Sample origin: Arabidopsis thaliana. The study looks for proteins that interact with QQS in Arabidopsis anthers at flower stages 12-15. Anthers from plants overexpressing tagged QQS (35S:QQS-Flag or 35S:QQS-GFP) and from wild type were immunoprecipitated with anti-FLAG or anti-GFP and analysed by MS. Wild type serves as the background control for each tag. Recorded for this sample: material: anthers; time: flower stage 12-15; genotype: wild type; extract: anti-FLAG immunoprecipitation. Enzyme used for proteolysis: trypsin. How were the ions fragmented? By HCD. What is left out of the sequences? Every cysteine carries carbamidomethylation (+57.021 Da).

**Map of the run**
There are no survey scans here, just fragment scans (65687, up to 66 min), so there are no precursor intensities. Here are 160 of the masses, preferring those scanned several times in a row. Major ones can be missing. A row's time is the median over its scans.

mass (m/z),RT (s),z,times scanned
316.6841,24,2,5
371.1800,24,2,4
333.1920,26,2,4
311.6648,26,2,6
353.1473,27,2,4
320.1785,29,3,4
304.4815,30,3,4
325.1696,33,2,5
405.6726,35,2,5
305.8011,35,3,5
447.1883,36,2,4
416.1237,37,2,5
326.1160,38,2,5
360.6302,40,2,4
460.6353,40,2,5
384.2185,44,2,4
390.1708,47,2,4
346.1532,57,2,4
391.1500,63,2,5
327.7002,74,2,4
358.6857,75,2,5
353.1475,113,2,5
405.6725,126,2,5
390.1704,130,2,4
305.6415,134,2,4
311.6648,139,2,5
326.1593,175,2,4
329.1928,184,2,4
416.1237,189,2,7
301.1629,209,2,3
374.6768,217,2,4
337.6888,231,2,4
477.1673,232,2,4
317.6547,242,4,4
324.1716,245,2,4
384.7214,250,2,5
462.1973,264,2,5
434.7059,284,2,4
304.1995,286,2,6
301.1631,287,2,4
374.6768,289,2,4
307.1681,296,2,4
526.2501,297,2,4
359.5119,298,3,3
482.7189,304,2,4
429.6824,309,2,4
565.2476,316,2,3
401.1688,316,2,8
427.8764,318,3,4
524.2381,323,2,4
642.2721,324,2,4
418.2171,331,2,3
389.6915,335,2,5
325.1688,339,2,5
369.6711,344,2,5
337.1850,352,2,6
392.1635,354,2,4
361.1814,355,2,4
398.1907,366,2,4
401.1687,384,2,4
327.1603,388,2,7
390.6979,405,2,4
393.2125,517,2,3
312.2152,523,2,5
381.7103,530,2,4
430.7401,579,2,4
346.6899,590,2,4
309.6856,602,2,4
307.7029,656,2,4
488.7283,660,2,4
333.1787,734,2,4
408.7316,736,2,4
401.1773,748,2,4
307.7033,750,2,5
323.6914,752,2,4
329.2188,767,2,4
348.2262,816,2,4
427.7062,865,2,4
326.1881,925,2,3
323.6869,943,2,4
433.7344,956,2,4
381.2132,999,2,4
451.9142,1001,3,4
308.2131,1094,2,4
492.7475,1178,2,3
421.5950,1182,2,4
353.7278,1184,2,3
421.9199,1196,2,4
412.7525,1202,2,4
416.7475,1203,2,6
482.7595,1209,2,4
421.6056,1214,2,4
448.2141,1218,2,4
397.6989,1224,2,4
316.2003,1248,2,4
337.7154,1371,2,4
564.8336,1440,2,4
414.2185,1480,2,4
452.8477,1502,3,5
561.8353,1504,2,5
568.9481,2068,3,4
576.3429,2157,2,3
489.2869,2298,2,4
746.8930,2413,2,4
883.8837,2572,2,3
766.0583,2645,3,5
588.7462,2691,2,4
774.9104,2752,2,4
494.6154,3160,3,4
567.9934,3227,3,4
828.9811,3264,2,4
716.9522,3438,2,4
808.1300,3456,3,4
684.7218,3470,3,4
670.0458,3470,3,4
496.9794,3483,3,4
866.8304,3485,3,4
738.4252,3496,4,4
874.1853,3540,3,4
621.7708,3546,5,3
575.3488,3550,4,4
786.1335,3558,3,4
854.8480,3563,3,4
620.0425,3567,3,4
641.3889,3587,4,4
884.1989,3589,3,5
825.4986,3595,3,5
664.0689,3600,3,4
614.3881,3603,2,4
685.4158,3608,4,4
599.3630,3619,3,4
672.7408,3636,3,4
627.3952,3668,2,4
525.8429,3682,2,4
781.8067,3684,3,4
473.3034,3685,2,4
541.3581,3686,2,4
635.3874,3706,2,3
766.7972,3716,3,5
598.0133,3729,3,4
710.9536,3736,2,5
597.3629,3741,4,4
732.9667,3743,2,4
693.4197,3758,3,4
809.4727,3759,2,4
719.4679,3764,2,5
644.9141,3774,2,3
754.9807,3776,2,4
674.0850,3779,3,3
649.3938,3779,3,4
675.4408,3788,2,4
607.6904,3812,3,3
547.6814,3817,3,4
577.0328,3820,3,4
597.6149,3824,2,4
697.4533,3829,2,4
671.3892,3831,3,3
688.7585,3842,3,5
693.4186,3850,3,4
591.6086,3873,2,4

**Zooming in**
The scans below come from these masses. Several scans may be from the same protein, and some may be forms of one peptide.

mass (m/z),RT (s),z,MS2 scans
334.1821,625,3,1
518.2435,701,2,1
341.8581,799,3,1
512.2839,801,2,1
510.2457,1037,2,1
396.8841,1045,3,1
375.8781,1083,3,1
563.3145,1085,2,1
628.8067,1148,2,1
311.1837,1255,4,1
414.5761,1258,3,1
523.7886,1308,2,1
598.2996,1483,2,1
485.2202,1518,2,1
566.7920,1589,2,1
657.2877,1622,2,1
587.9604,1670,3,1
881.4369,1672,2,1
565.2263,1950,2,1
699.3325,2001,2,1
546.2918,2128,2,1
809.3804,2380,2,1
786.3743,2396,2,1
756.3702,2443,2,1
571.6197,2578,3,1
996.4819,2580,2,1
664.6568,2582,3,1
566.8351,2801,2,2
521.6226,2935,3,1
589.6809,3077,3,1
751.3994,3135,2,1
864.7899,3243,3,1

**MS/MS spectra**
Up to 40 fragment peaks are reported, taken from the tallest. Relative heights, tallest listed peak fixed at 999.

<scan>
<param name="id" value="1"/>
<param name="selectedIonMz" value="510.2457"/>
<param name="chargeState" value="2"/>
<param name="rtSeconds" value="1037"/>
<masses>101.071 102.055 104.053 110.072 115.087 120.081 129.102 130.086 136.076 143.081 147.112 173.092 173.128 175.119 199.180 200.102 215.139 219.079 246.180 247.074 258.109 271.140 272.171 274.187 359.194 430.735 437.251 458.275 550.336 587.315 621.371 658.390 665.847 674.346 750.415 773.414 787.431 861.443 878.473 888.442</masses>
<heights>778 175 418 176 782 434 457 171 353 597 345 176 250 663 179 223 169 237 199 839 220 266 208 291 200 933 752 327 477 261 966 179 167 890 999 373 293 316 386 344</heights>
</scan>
Fragment matches: Imm-E = 102.055, Imm-M = 104.053, y1 = 175.119, a2 = 219.079, b2 = 247.074, y2 = 272.171, y4 = 458.275, y5 = 587.315, y6 = 674.346, y7 = 773.414, y8 = 888.442
Proposed sequence: MDVSESVPR (confident, 99%)

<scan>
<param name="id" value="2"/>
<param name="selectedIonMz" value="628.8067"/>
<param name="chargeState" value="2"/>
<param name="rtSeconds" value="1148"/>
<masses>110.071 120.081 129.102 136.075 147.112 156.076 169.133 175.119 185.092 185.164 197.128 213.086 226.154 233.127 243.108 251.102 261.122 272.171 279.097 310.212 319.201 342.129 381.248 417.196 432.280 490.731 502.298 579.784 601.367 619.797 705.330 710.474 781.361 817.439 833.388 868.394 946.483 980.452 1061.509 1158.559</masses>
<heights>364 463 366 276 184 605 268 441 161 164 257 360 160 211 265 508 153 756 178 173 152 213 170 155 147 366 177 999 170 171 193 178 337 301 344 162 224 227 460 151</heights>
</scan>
Fragment matches: Imm-H = 110.071, Imm-Y = 136.075, y1 = 156.076, b2 = 226.154, y2 = 243.108, precursor-H2O^2 = 619.797, y7 = 781.361, y8 = 868.394
Proposed sequence: KPYSPPSWASH (confident, 99%)

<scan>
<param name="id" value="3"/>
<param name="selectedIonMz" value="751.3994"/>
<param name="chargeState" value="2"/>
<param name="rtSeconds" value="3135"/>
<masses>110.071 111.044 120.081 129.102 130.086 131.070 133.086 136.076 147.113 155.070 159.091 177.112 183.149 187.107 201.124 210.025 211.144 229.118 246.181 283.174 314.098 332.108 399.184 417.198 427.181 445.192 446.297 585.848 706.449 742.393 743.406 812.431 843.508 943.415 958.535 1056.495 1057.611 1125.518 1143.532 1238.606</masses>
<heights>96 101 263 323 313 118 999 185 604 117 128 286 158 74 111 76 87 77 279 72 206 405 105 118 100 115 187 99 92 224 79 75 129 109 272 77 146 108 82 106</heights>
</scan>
Fragment matches: Imm-H = 110.071, Imm-F = 120.081, y1-H2O = 129.102, y1-NH3 = 130.086, y1 = 147.113, int. IS = 201.124, int. DL = 229.118, y2 = 246.181, b3-H2O = 314.098, b3 = 332.108, a4 = 417.198, b4-H2O = 427.181, b4 = 445.192, y4 = 446.297, y10^2 = 585.848, y6 = 706.449, precursor-H2O^2 = 742.393, y7 = 843.508, b8 = 943.415, y8 = 958.535, b9 = 1056.495, y9 = 1057.611, b10-H2O = 1125.518, b10 = 1143.532, b11-H2O = 1238.606
Proposed sequence: ESDLVDHFISLVK (confident, 99%)

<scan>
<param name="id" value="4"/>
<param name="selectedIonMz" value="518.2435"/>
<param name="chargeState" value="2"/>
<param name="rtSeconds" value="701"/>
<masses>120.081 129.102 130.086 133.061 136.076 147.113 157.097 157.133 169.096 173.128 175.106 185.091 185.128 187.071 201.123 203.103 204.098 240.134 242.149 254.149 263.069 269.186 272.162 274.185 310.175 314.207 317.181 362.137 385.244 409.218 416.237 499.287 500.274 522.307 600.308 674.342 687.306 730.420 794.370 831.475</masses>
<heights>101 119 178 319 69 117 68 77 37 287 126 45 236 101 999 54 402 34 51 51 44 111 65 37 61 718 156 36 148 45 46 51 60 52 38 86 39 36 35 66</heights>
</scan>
Fragment matches: b2 = 263.069, b3 = 362.137, y6 = 674.342
Proposed sequence: M[+15.9949]DVSESVPR (probable, 85%)

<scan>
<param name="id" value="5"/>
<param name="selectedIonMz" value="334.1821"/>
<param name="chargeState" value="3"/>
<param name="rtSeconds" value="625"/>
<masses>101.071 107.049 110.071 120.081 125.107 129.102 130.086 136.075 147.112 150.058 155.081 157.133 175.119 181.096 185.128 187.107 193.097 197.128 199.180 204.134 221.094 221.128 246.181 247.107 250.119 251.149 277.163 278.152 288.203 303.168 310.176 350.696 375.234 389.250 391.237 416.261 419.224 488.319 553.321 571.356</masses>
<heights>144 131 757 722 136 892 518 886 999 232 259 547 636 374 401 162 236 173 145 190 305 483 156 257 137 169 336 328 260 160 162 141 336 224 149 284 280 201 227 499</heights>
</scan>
Fragment matches: a1 = 101.071, Imm-H = 110.071, Imm-F = 120.081, y1 = 175.119, y4^2 = 277.163, y2 = 288.203, y5^2 = 350.696, y3 = 416.261, y4 = 553.321
Proposed sequence: QATFHQLR (confident, 99%)

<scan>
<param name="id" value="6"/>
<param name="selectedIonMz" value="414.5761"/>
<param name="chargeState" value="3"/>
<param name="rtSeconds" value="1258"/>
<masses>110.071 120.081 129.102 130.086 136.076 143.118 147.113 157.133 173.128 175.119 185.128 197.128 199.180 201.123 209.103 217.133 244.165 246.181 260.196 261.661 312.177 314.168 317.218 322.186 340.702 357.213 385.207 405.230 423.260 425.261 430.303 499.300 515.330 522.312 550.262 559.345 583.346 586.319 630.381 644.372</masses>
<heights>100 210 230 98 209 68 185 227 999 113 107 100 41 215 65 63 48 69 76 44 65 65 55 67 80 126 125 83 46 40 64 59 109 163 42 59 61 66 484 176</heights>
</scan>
Fragment matches: Imm-H = 110.071, a2 = 173.128, y1 = 175.119, b2 = 201.123, a3 = 244.165, y4^2 = 261.661, y2 = 312.177, int. LAH = 322.186, y3 = 425.261
Proposed sequence: SLAHLPTPIHR (probable, 85%)

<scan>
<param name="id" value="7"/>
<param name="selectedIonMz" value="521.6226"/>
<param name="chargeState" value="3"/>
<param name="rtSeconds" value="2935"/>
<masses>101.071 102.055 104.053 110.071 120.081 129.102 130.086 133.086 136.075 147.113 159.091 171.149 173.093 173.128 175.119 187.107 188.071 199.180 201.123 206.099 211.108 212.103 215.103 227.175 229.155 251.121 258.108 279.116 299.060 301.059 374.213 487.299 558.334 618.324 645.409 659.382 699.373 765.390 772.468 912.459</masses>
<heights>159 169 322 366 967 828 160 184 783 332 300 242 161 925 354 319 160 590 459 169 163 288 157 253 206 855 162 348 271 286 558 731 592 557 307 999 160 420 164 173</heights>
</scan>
Fragment matches: Imm-Q = 101.071, Imm-E = 102.055, Imm-Y = 136.075, a2 = 173.128, y1 = 175.119, b2 = 201.123, y3 = 374.213, y4 = 487.299, y5 = 558.334, y6 = 659.382, y7 = 772.468
Proposed sequence: TVEQLGYITALAQR (confident, 99%)

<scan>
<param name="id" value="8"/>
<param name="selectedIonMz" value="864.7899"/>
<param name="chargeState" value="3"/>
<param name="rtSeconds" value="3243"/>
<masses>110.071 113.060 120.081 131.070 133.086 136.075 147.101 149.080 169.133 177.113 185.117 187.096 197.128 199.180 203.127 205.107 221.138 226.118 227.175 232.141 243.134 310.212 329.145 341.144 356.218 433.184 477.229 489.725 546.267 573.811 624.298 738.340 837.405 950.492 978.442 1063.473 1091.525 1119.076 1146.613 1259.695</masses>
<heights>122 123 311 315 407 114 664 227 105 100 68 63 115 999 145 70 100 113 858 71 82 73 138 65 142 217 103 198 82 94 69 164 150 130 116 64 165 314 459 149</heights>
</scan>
Fragment matches: Imm-H = 110.071, Imm-F = 120.081, int. PV-CO = 169.133, int. PV = 197.128, a2 = 199.180, int. PQ = 226.118, b2 = 227.175, int. LE = 243.134, int. LPV = 310.212, int. PQD = 341.144, b3 = 356.218, y4 = 477.229, y10^2 = 573.811, y5 = 624.298, y6 = 738.340, y7 = 837.405, y8 = 950.492, y19^2 = 1119.076, y10 = 1146.613, y11 = 1259.695
Proposed sequence: LLEPQDCVQHILPVIVNFSQDK (probable, 90%)

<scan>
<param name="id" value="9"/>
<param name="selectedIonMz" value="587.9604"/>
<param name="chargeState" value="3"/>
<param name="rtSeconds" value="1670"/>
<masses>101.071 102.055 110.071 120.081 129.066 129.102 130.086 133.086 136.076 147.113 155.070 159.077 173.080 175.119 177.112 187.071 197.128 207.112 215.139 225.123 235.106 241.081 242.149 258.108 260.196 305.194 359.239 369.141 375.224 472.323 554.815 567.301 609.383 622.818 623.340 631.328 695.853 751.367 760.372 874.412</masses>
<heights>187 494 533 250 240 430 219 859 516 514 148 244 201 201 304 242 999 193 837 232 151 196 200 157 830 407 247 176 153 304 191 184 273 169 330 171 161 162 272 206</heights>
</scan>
Fragment matches: Imm-Q = 101.071, a1 = 102.055, y1-H2O = 129.102, y1-NH3 = 130.086, Imm-Y = 136.076, y1 = 147.113, a2 = 215.139, b2-H2O = 225.123, y2 = 260.196, y3 = 375.224, y9^2 = 567.301, y10-NH3^2 = 622.818, y10^2 = 631.328, y11^2 = 695.853, y12-H2O^2 = 751.367, y12^2 = 760.372
Proposed sequence: EIEEQLNYRPDDLK (confident, 99%)

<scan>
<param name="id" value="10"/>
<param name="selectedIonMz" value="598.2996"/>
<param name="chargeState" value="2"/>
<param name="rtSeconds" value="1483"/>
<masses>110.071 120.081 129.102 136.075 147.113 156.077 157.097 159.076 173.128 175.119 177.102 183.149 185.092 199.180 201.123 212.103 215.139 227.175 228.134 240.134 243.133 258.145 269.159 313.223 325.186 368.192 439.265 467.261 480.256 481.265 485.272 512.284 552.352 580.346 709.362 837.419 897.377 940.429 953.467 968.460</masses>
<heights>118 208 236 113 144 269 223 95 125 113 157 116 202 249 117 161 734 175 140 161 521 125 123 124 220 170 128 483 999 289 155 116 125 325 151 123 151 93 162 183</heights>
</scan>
Fragment matches: Imm-H = 110.071, y1 = 156.077, a2 = 215.139, b2 = 243.133, y2 = 269.159, int. IPN = 325.186, y4 = 480.256, y9 = 953.467
Proposed sequence: IESADSIPNLH (likely, 65%)

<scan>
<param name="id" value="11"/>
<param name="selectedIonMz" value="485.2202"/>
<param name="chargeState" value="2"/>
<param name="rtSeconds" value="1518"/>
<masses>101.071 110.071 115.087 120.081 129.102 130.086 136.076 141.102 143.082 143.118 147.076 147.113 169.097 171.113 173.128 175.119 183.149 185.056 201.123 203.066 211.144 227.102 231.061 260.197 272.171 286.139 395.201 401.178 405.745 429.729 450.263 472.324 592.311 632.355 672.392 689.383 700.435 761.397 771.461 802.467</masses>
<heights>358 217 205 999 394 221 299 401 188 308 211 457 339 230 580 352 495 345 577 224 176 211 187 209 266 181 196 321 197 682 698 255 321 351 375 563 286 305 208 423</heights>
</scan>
Fragment matches: Imm-F = 120.081, y1-H2O = 129.102, y1-NH3 = 130.086, y1 = 147.113, a2 = 203.066, b2 = 231.061, y2 = 260.197, y5 = 592.311
Proposed sequence: DDFSMNIK (confident, 98%)

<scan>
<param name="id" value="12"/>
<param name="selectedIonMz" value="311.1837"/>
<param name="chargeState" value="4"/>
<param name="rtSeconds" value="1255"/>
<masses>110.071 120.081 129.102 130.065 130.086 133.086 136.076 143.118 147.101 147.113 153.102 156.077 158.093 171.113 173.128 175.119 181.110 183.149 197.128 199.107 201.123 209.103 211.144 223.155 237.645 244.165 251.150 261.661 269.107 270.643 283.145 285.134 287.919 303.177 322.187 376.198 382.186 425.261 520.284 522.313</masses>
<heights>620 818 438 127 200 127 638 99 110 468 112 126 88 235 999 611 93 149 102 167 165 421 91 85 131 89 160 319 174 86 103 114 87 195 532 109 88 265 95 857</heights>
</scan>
The same neutral mass as scan 6, at another charge and at about the same time. Shared peaks include scan 6's b2, y1, y3 and y4^2.
Fragment matches: Imm-H = 110.071, y1-NH3 = 158.093, int. PT-CO = 171.113, a2 = 173.128, y1 = 175.119, int. AH-CO = 181.110, int. LP-CO = 183.149, int. PT = 199.107, b2 = 201.123, int. AH = 209.103, int. LP = 211.144, int. HL-CO = 223.155, a3 = 244.165, int. HL = 251.150, y4^2 = 261.661, y5-H2O^2 = 303.177, int. LAH = 322.187, y3 = 425.261
Proposed sequence: SLAHLPTPIHR (confident, 99%)

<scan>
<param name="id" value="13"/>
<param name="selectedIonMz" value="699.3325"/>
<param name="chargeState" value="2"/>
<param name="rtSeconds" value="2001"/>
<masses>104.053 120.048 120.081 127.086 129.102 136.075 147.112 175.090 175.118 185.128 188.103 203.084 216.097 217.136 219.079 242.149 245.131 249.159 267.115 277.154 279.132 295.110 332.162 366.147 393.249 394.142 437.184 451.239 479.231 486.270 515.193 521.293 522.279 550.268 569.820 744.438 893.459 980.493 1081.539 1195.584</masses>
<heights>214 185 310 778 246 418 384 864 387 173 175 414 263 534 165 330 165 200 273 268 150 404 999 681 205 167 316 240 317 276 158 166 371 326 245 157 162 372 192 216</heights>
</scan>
Fragment matches: Imm-M = 104.053, Imm-F = 120.081, y1-H2O = 129.102, y1 = 147.112, a2 = 175.090, b2 = 203.084, y3 = 393.249, y7 = 893.459, y8 = 980.493, y9 = 1081.539, y10 = 1195.584
Proposed sequence: AMNTSEELEFVK (confident, 99%)

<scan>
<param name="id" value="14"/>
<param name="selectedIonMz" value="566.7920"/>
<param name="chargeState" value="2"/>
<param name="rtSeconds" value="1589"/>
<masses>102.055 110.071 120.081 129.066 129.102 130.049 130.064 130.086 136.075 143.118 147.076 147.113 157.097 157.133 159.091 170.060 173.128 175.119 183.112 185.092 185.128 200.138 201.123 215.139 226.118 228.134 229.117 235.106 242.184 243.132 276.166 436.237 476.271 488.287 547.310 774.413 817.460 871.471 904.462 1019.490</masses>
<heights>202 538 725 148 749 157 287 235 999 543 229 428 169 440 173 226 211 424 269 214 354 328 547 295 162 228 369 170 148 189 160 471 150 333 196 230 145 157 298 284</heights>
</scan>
Fragment matches: Imm-E = 102.055, y1-H2O = 129.102, y1-NH3 = 130.086, y1 = 147.113, a2 = 201.123, b2 = 229.117, y4 = 476.271, y5 = 547.310, y8 = 904.462, y9 = 1019.490
Proposed sequence: IDDEIASLEK (confident, 99%)

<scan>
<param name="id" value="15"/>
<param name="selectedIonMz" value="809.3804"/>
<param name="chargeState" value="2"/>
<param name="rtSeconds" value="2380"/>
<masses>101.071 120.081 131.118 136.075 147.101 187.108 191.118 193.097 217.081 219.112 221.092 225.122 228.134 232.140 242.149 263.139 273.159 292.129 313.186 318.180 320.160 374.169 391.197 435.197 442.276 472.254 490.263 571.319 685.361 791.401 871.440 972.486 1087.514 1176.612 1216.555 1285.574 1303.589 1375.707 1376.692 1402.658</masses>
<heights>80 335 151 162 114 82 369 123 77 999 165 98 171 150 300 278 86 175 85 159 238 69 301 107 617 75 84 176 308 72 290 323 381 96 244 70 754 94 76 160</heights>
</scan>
Fragment matches: Imm-F = 120.081, Imm-Y = 136.075, a2 = 193.097, b2 = 221.092, b3 = 292.129
Proposed sequence: GYAMNTSEELEFVK (possible, 60%)

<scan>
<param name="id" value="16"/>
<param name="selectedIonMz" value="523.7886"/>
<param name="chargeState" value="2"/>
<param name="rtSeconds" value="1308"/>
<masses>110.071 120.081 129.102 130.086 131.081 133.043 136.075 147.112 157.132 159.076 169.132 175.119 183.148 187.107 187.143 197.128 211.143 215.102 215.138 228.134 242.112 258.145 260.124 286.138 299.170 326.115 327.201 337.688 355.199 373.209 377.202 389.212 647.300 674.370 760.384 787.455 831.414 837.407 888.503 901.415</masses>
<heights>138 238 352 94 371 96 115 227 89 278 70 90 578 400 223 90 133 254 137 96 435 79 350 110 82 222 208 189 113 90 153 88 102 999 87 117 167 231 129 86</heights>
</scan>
Fragment matches: y1-H2O = 129.102, y1-NH3 = 130.086, a2 = 131.081, y1 = 147.112, b2 = 159.076, int. LP-CO = 183.148, int. TL-CO = 187.143, int. TL-H2O = 197.128, int. LP = 211.143, int. TL = 215.138, b3-H2O = 242.112, y2-H2O = 258.145, b3 = 260.124, y6^2 = 337.688, b4-H2O = 355.199, b4 = 373.209, y3 = 377.202, y6 = 674.370, y7 = 787.455, y8 = 888.503
Proposed sequence: SATLPSITEK (confident, 99%)

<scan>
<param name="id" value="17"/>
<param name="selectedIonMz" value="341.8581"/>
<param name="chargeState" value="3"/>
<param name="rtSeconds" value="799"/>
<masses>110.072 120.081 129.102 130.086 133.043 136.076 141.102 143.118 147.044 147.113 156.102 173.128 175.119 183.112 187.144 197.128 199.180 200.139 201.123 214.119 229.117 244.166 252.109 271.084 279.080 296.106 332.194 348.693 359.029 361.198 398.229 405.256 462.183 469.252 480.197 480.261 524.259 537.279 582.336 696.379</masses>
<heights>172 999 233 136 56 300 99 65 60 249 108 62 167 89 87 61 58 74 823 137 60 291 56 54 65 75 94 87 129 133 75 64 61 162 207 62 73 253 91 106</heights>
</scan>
Fragment matches: Imm-H = 110.072, y1-H2O = 129.102, y1-NH3 = 130.086, y1 = 147.113, y2-H2O = 200.139, a2 = 201.123, b2 = 229.117, y3 = 332.194, y6^2 = 348.693, y7^2 = 398.229, y4 = 469.252, y5 = 582.336, y6 = 696.379
Proposed sequence: DIVNIHNAK (confident, 99%)

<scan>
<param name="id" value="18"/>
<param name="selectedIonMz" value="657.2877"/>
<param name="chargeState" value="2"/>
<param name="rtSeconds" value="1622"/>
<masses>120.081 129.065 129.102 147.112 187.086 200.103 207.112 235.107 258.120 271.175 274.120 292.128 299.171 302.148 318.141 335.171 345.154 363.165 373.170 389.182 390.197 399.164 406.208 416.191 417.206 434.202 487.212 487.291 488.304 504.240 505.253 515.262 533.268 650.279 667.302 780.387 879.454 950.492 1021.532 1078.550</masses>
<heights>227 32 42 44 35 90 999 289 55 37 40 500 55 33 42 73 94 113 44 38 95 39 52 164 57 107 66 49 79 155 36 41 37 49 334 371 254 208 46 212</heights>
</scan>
Fragment matches: Imm-F = 120.081, y1-H2O = 129.102, y1 = 147.112
Proposed sequence: DDFTGMELSGNK (possible, 60%)
Likely also present: SFGAAVIYNNEK [z=2] - b2 = 235.107, b3 = 292.128, b4 = 363.165, y3 = 390.197, b5 = 434.202, y4 = 504.240, b6 = 533.268, y5 = 667.302, y6 = 780.387, y7 = 879.454, y8 = 950.492, y9 = 1021.532, y10 = 1078.550

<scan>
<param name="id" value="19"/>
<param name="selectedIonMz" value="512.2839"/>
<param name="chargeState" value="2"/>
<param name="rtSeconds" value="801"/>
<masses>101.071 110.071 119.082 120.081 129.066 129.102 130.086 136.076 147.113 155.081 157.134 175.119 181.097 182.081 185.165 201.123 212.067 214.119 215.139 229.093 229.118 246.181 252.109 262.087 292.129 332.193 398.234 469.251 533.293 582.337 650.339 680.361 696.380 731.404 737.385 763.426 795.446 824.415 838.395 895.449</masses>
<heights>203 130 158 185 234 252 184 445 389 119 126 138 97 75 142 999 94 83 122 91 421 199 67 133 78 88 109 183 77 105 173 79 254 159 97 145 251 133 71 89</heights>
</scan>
Same neutral mass as scan 17, at another charge and at about the same time. Shared peaks include that scan's b2, y1, y3, y4, y5 and y6.
Fragment matches: Imm-H = 110.071, y1-H2O = 129.102, y1-NH3 = 130.086, y1 = 147.113, a2 = 201.123, int. VN = 214.119, b2 = 229.118, int. HN = 252.109, y3 = 332.193, y4 = 469.251, y5 = 582.337, y6 = 696.380, y7 = 795.446
Proposed sequence: DIVNIHNAK (confident, 99%)

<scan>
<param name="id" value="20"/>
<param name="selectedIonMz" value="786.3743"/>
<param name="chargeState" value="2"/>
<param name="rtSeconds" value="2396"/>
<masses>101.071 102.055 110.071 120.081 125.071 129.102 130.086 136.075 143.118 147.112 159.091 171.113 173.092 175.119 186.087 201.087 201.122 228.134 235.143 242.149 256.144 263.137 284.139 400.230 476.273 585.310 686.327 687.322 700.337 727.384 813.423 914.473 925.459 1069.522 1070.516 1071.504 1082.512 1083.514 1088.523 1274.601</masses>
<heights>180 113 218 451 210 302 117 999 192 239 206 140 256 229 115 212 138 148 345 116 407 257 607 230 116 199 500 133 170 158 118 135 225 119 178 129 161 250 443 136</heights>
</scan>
Fragment matches: Imm-E = 102.055, y1-H2O = 129.102, y1-NH3 = 130.086, Imm-Y = 136.075, y1 = 147.112, Imm-W = 159.091, a2 = 173.092, b2 = 201.087, y4 = 476.273, y11^2 = 686.327, y8 = 925.459, y9-H2O = 1070.516, y9-NH3 = 1071.504, y9 = 1088.523, y10 = 1274.601
Proposed sequence: AEPWYNTAYSLEK (confident, 99%)

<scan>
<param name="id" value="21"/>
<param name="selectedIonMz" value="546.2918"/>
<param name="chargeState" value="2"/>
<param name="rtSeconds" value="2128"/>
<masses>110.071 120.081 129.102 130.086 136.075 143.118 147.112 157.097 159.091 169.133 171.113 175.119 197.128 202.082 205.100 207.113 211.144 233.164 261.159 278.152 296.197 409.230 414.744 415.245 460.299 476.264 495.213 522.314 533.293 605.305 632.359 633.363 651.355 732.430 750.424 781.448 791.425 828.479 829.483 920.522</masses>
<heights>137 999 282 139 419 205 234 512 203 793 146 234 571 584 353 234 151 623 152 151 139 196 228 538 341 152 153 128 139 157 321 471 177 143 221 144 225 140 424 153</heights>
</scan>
Fragment matches: y1-H2O = 129.102, y1-NH3 = 130.086, y1 = 147.112, b2 = 202.082, y2 = 278.152, y7 = 791.425
Proposed sequence: SNVTALIDMK (probable, 90%)

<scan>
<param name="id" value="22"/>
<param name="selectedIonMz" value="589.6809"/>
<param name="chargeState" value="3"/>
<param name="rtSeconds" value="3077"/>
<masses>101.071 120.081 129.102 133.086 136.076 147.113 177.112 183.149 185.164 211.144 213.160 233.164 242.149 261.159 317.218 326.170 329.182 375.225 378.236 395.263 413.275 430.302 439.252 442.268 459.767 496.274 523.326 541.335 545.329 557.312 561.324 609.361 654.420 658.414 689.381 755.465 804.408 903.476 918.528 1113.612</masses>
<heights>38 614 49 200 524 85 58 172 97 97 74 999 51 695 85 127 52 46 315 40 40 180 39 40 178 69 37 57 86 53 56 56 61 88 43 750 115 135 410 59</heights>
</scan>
Fragment matches: Imm-Q = 101.071, y1-H2O = 129.102, y1 = 147.113, a2 = 185.164, b2 = 213.160, y3 = 375.225, b5-H2O = 523.326, b5 = 541.335, y10^2 = 557.312, y5 = 561.324, b6 = 654.420, y6 = 689.381, y7 = 804.408, y8 = 903.476, y10 = 1113.612
Proposed sequence: VLQSLIPIVDQSVVEK (probable, 90%)

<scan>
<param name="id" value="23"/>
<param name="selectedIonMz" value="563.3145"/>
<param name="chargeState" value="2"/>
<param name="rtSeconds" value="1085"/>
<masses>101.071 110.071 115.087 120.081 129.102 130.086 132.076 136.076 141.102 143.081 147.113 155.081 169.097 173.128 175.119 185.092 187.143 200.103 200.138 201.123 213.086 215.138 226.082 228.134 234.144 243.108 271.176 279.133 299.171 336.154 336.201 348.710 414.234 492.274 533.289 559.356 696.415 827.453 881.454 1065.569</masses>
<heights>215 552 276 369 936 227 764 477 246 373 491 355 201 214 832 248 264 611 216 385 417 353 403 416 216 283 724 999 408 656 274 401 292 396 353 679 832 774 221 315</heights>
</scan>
Fragment matches: Imm-H = 110.071, a2 = 115.087, b2 = 143.081, int. TV-CO = 173.128, y1 = 175.119, b3 = 200.103, int. TV = 201.123, int. AGV = 228.134, y2-NH3 = 271.176, b4 = 299.171, y6^2 = 348.710, y7^2 = 414.234, y9^2 = 492.274, y5 = 559.356, y6 = 696.415, y7 = 827.453
Proposed sequence: AAGVMHTVALR (confident, 99%)

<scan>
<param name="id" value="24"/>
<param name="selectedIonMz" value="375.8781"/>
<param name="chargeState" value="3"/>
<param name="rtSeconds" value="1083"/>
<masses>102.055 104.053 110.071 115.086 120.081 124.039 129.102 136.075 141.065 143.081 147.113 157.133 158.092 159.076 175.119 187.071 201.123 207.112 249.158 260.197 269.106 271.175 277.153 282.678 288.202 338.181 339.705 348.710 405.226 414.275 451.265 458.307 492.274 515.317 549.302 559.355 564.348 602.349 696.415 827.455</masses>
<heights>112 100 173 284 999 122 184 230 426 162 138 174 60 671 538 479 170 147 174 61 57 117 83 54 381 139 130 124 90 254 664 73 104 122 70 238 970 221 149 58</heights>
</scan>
Same neutral mass as scan 23, at another charge and at about the same time. The peaks in common include scan 23's b2, y1, y5, y6, y6^2, y7 and y9^2.
Fragment matches: Imm-M = 104.053, Imm-H = 110.071, a2 = 115.086, b2 = 143.081, y1-NH3 = 158.092, y1 = 175.119, y2-NH3 = 271.175, y2 = 288.202, int. HTV = 338.181, y6-H2O^2 = 339.705, y6^2 = 348.710, y7-H2O^2 = 405.226, y4 = 458.307, y9^2 = 492.274, y5 = 559.355, y6 = 696.415, y7 = 827.455
Proposed sequence: AAGVMHTVALR (confident, 99%)

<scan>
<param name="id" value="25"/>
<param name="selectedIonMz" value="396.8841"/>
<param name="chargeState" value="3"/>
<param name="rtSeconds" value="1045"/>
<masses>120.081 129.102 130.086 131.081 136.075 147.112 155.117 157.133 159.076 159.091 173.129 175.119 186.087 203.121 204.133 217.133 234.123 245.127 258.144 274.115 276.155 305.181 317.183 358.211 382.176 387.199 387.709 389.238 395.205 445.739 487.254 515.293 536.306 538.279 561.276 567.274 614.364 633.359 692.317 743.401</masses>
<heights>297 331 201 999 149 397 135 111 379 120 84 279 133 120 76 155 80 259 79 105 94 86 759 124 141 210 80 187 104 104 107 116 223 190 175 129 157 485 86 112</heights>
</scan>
Fragment matches: Imm-F = 120.081, a2 = 157.133, y1 = 175.119, y3 = 387.199, y7^2 = 445.739, y4 = 515.293, y9^2 = 538.279, y5 = 614.364, y6 = 743.401
Proposed sequence: IANFEVKPDR (confident, 99%)

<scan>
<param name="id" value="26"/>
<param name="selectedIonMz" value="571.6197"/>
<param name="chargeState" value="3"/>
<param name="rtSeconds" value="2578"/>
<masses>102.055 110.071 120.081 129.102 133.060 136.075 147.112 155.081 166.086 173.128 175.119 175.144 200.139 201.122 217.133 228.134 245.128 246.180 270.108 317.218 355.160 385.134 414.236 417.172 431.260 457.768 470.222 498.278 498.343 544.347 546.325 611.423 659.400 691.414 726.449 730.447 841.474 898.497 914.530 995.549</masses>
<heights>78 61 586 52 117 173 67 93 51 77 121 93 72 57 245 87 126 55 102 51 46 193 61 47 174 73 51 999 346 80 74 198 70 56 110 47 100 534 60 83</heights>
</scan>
Fragment matches: a1 = 102.055, y1-H2O = 129.102, Imm-Y = 136.075, y1 = 147.112, y5 = 546.325, y6 = 659.400, y7 = 730.447, y8-H2O = 841.474
Proposed sequence: EEYSSIGSEALTNALK picked at isotope +1 (probable, 85%)

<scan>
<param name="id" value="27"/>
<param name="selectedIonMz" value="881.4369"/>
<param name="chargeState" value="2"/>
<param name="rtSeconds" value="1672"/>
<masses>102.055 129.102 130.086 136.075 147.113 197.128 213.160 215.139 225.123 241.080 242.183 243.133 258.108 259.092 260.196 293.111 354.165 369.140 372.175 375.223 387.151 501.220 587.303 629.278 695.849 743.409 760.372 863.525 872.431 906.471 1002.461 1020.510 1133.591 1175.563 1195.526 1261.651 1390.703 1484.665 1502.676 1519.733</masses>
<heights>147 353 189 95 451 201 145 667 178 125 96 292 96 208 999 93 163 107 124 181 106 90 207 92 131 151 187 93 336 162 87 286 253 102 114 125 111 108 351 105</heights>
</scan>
Same neutral mass as scan 9, at another charge and at about the same time. Recurring here: that scan's y1, y2, y3, y11^2 and y12^2.
Fragment matches: a1 = 102.055, y1-H2O = 129.102, y1-NH3 = 130.086, Imm-Y = 136.075, y1 = 147.113, a2 = 215.139, b2-H2O = 225.123, int. EE-H2O = 241.080, b2 = 243.133, int. EQ = 258.108, int. EE = 259.092, y2 = 260.196, b3-H2O = 354.165, int. EEQ-H2O = 369.140, b3 = 372.175, y3 = 375.223, int. EEQ = 387.151, b4 = 501.220, y5 = 587.303, b5 = 629.278, y11^2 = 695.849, y6 = 743.409, y12^2 = 760.372, precursor-H2O^2 = 872.431, y7 = 906.471, y8 = 1020.510, y9 = 1133.591, b9 = 1175.563, y10 = 1261.651, y11 = 1390.703, b12-H2O = 1484.665, b12 = 1502.676, y12 = 1519.733
Proposed sequence: EIEEQLNYRPDDLK (confident, 99%)

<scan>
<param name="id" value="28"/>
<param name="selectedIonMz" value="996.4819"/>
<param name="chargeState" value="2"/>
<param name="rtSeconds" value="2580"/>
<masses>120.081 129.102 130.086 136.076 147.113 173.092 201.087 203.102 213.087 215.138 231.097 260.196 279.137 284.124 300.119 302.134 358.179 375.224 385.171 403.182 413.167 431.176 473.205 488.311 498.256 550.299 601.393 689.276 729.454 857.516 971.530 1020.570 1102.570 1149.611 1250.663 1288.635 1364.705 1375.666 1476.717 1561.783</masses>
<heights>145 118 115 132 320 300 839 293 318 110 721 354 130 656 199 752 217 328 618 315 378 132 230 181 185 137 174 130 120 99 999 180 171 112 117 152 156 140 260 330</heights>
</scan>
Fragment matches: Imm-F = 120.081, y1-H2O = 129.102, y1-NH3 = 130.086, y1 = 147.113, int. AT = 173.092, int. EA = 201.087, a2 = 203.102, b2-H2O = 213.087, int. TI = 215.138, b2 = 231.097, b3-H2O = 284.124, b3 = 302.134, b4-H2O = 385.171, b4 = 403.182, b5-H2O = 498.256, y5 = 550.299, y9 = 971.530, y10 = 1102.570, y12 = 1288.635, y13 = 1375.666, y14 = 1476.717
Proposed sequence: TEATITSGEMPPNLGQAFK (probable, 90%)

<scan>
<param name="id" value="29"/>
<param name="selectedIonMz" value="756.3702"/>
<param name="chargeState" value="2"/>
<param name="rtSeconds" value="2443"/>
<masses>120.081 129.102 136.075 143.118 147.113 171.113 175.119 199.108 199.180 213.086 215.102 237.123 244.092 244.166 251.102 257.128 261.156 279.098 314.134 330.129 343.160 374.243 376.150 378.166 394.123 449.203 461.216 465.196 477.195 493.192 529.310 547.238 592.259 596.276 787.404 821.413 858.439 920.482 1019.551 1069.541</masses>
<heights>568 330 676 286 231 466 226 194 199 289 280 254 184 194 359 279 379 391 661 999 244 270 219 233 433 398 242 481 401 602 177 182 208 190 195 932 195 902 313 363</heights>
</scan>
Fragment matches: Imm-F = 120.081, y1-H2O = 129.102, Imm-Y = 136.075, int. LG-CO = 143.118, y1 = 147.113, int. LG = 171.113, b2 = 215.102, int. NE = 244.092, int. DY-CO = 251.102, y3 = 261.156, int. DY = 279.098, b3 = 330.129, y4 = 374.243, int. DYV = 378.166, int. DDY = 394.123, a4 = 465.196, b4 = 493.192, b5 = 592.259, y8 = 821.413, y9 = 920.482, y10 = 1019.551
Proposed sequence: VDDYVVGFNELGGK (confident, 99%)

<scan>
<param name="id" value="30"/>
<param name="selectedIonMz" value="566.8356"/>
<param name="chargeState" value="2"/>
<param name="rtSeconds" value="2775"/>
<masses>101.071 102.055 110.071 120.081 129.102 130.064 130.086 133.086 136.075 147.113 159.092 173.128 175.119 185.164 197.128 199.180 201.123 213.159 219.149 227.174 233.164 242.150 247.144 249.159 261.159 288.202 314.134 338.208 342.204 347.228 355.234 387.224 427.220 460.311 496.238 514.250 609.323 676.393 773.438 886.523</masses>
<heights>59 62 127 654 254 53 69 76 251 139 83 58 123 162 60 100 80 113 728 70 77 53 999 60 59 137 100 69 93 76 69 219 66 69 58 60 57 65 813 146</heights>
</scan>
Fragment matches: Imm-F = 120.081, y1-H2O = 129.102, y1-NH3 = 130.086, y1 = 147.113, int. LS-CO = 173.128, int. LS = 201.123, a2 = 219.149, int. FI-CO = 233.164, b2 = 247.144, int. FI = 261.159, int. PTD = 314.134, y3 = 347.228, y7^2 = 387.224, int. IPTD = 427.220, y4 = 460.311, int. PTDLS = 514.250, y7 = 773.438, y8 = 886.523
Proposed sequence: VFIPTDLSLK (confident, 99%)

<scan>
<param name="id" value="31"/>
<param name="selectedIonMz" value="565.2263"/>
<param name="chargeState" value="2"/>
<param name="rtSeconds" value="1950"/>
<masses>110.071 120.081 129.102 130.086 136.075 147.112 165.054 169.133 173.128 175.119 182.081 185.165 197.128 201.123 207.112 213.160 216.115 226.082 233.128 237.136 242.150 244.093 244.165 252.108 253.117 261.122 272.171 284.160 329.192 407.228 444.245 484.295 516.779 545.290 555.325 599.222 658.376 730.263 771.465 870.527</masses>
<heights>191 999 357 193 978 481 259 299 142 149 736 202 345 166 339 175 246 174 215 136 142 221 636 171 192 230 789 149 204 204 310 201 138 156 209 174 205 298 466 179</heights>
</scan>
Fragment matches: Imm-H = 110.071, Imm-F = 120.081, Imm-Y = 136.075, y1 = 182.081, b2 = 252.108, y2 = 253.117, b5 = 599.222, b6 = 730.263
Proposed sequence: NHMSEMFAY (confident, 99%)

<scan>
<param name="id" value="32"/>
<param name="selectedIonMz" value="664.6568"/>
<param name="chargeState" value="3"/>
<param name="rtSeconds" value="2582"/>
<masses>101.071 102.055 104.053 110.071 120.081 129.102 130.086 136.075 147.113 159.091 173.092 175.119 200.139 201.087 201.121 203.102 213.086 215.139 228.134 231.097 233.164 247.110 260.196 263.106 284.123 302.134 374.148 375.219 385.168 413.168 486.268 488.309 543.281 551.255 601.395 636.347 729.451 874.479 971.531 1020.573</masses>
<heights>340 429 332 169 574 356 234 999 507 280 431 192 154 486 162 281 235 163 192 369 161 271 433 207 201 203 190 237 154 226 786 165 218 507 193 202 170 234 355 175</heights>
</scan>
The same neutral mass as scan 28, at another charge and at about the same time. Shared peaks include scan 28's b2, b3, y1 and y9.
Fragment matches: Imm-Q = 101.071, Imm-E = 102.055, Imm-M = 104.053, Imm-F = 120.081, y1-H2O = 129.102, y1-NH3 = 130.086, y1 = 147.113, a2 = 203.102, b2-H2O = 213.086, b2 = 231.097, b3-H2O = 284.123, b3 = 302.134, b4-H2O = 385.168, y9^2 = 486.268, y10-NH3^2 = 543.281, y8 = 874.479, y9 = 971.531
Proposed sequence: TEATITSGEMPPNLGQAFK (probable, 90%)

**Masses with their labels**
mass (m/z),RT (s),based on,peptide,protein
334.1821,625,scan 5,QATFHQLR,PXM16
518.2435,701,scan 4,M[+15.9949]DVSESVPR,DCD
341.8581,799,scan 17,DIVNIHNAK,DCD
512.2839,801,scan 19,DIVNIHNAK,DCD
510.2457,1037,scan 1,MDVSESVPR,DCD
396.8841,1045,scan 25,IANFEVKPDR,PXM16
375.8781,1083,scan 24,AAGVMHTVALR,PKP2
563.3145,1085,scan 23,AAGVMHTVALR,PKP2
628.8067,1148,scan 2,KPYSPPSWASH,DCD
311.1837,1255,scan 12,SLAHLPTPIHR,DCD
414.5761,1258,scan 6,SLAHLPTPIHR,DCD
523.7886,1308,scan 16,SATLPSITEK,PKP2
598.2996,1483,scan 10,IESADSIPNLH (uncertain),"PKP2, if the peptide is right"
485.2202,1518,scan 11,DDFSMNIK,PXM16
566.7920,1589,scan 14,IDDEIASLEK,At2g18990
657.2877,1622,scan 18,DDFTGMELSGNK (uncertain),"DCD, if the peptide is right"
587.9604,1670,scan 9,EIEEQLNYRPDDLK,DCD
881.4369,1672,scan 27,EIEEQLNYRPDDLK,DCD
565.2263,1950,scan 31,NHMSEMFAY,PKP2
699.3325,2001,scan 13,AMNTSEELEFVK,DCD
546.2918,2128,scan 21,SNVTALIDMK,PXM16
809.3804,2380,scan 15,GYAMNTSEELEFVK (uncertain),"DCD, if the peptide is right"
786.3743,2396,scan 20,AEPWYNTAYSLEK,PXM16
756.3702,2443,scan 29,VDDYVVGFNELGGK,At2g18990
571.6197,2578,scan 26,EEYSSIGSEALTNALK picked at isotope +1,DCD
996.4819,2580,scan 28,TEATITSGEMPPNLGQAFK,PKP2
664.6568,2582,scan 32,TEATITSGEMPPNLGQAFK,PKP2
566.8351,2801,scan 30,VFIPTDLSLK,PXM16
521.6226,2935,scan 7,TVEQLGYITALAQR,PXM16
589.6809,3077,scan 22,VLQSLIPIVDQSVVEK,PP2AA2
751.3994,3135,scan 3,ESDLVDHFISLVK,PP2AA2
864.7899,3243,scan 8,LLEPQDCVQHILPVIVNFSQDK,PP2AA2

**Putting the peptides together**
- Scans 1, 2, 4, 6, 9, 12, 13, 17, 19, 26 and 27: 7 peptides of Bifunctional D-cysteine desulfhydrase/1-aminocyclopropane-1-carboxylate deaminase, mitochondrial (DCD, F4HYF3). These scans cover residues 35-45, 55-65, 174-189, 221-234, 295-303, 308-319 and 385-393 of its 401 residues. Scans 15 and 18 may belong here too.
- Scans 3, 8 and 22: 3 peptides of Serine/threonine-protein phosphatase 2A 65 kDa regulatory subunit A beta isoform (PP2AA2, Q38950). These scans cover residues 119-131, 232-253 and 537-552 of its 587 residues.
- Scans 5, 7, 11, 20, 21, 25 and 30: 7 peptides of Insulin-degrading enzyme-like 1, peroxisomal (PXM16, O22941). These scans cover residues 453-465, 490-499, 609-618, 764-771, 781-802 and 849-858 of its 970 residues.
- Scans 14 and 29: 2 peptides of Thioredoxin domain-containing protein 9 homolog (At2g18990, O64628). These scans cover residues 24-33 and 148-161 of its 211 residues.
- Scans 16, 23, 24, 28, 31 and 32: 4 peptides of Plastidial pyruvate kinase 2 (PKP2, Q9FLW9). These scans cover residues 270-279 and 429-467 of its 579 residues. Scan 10 may belong here too.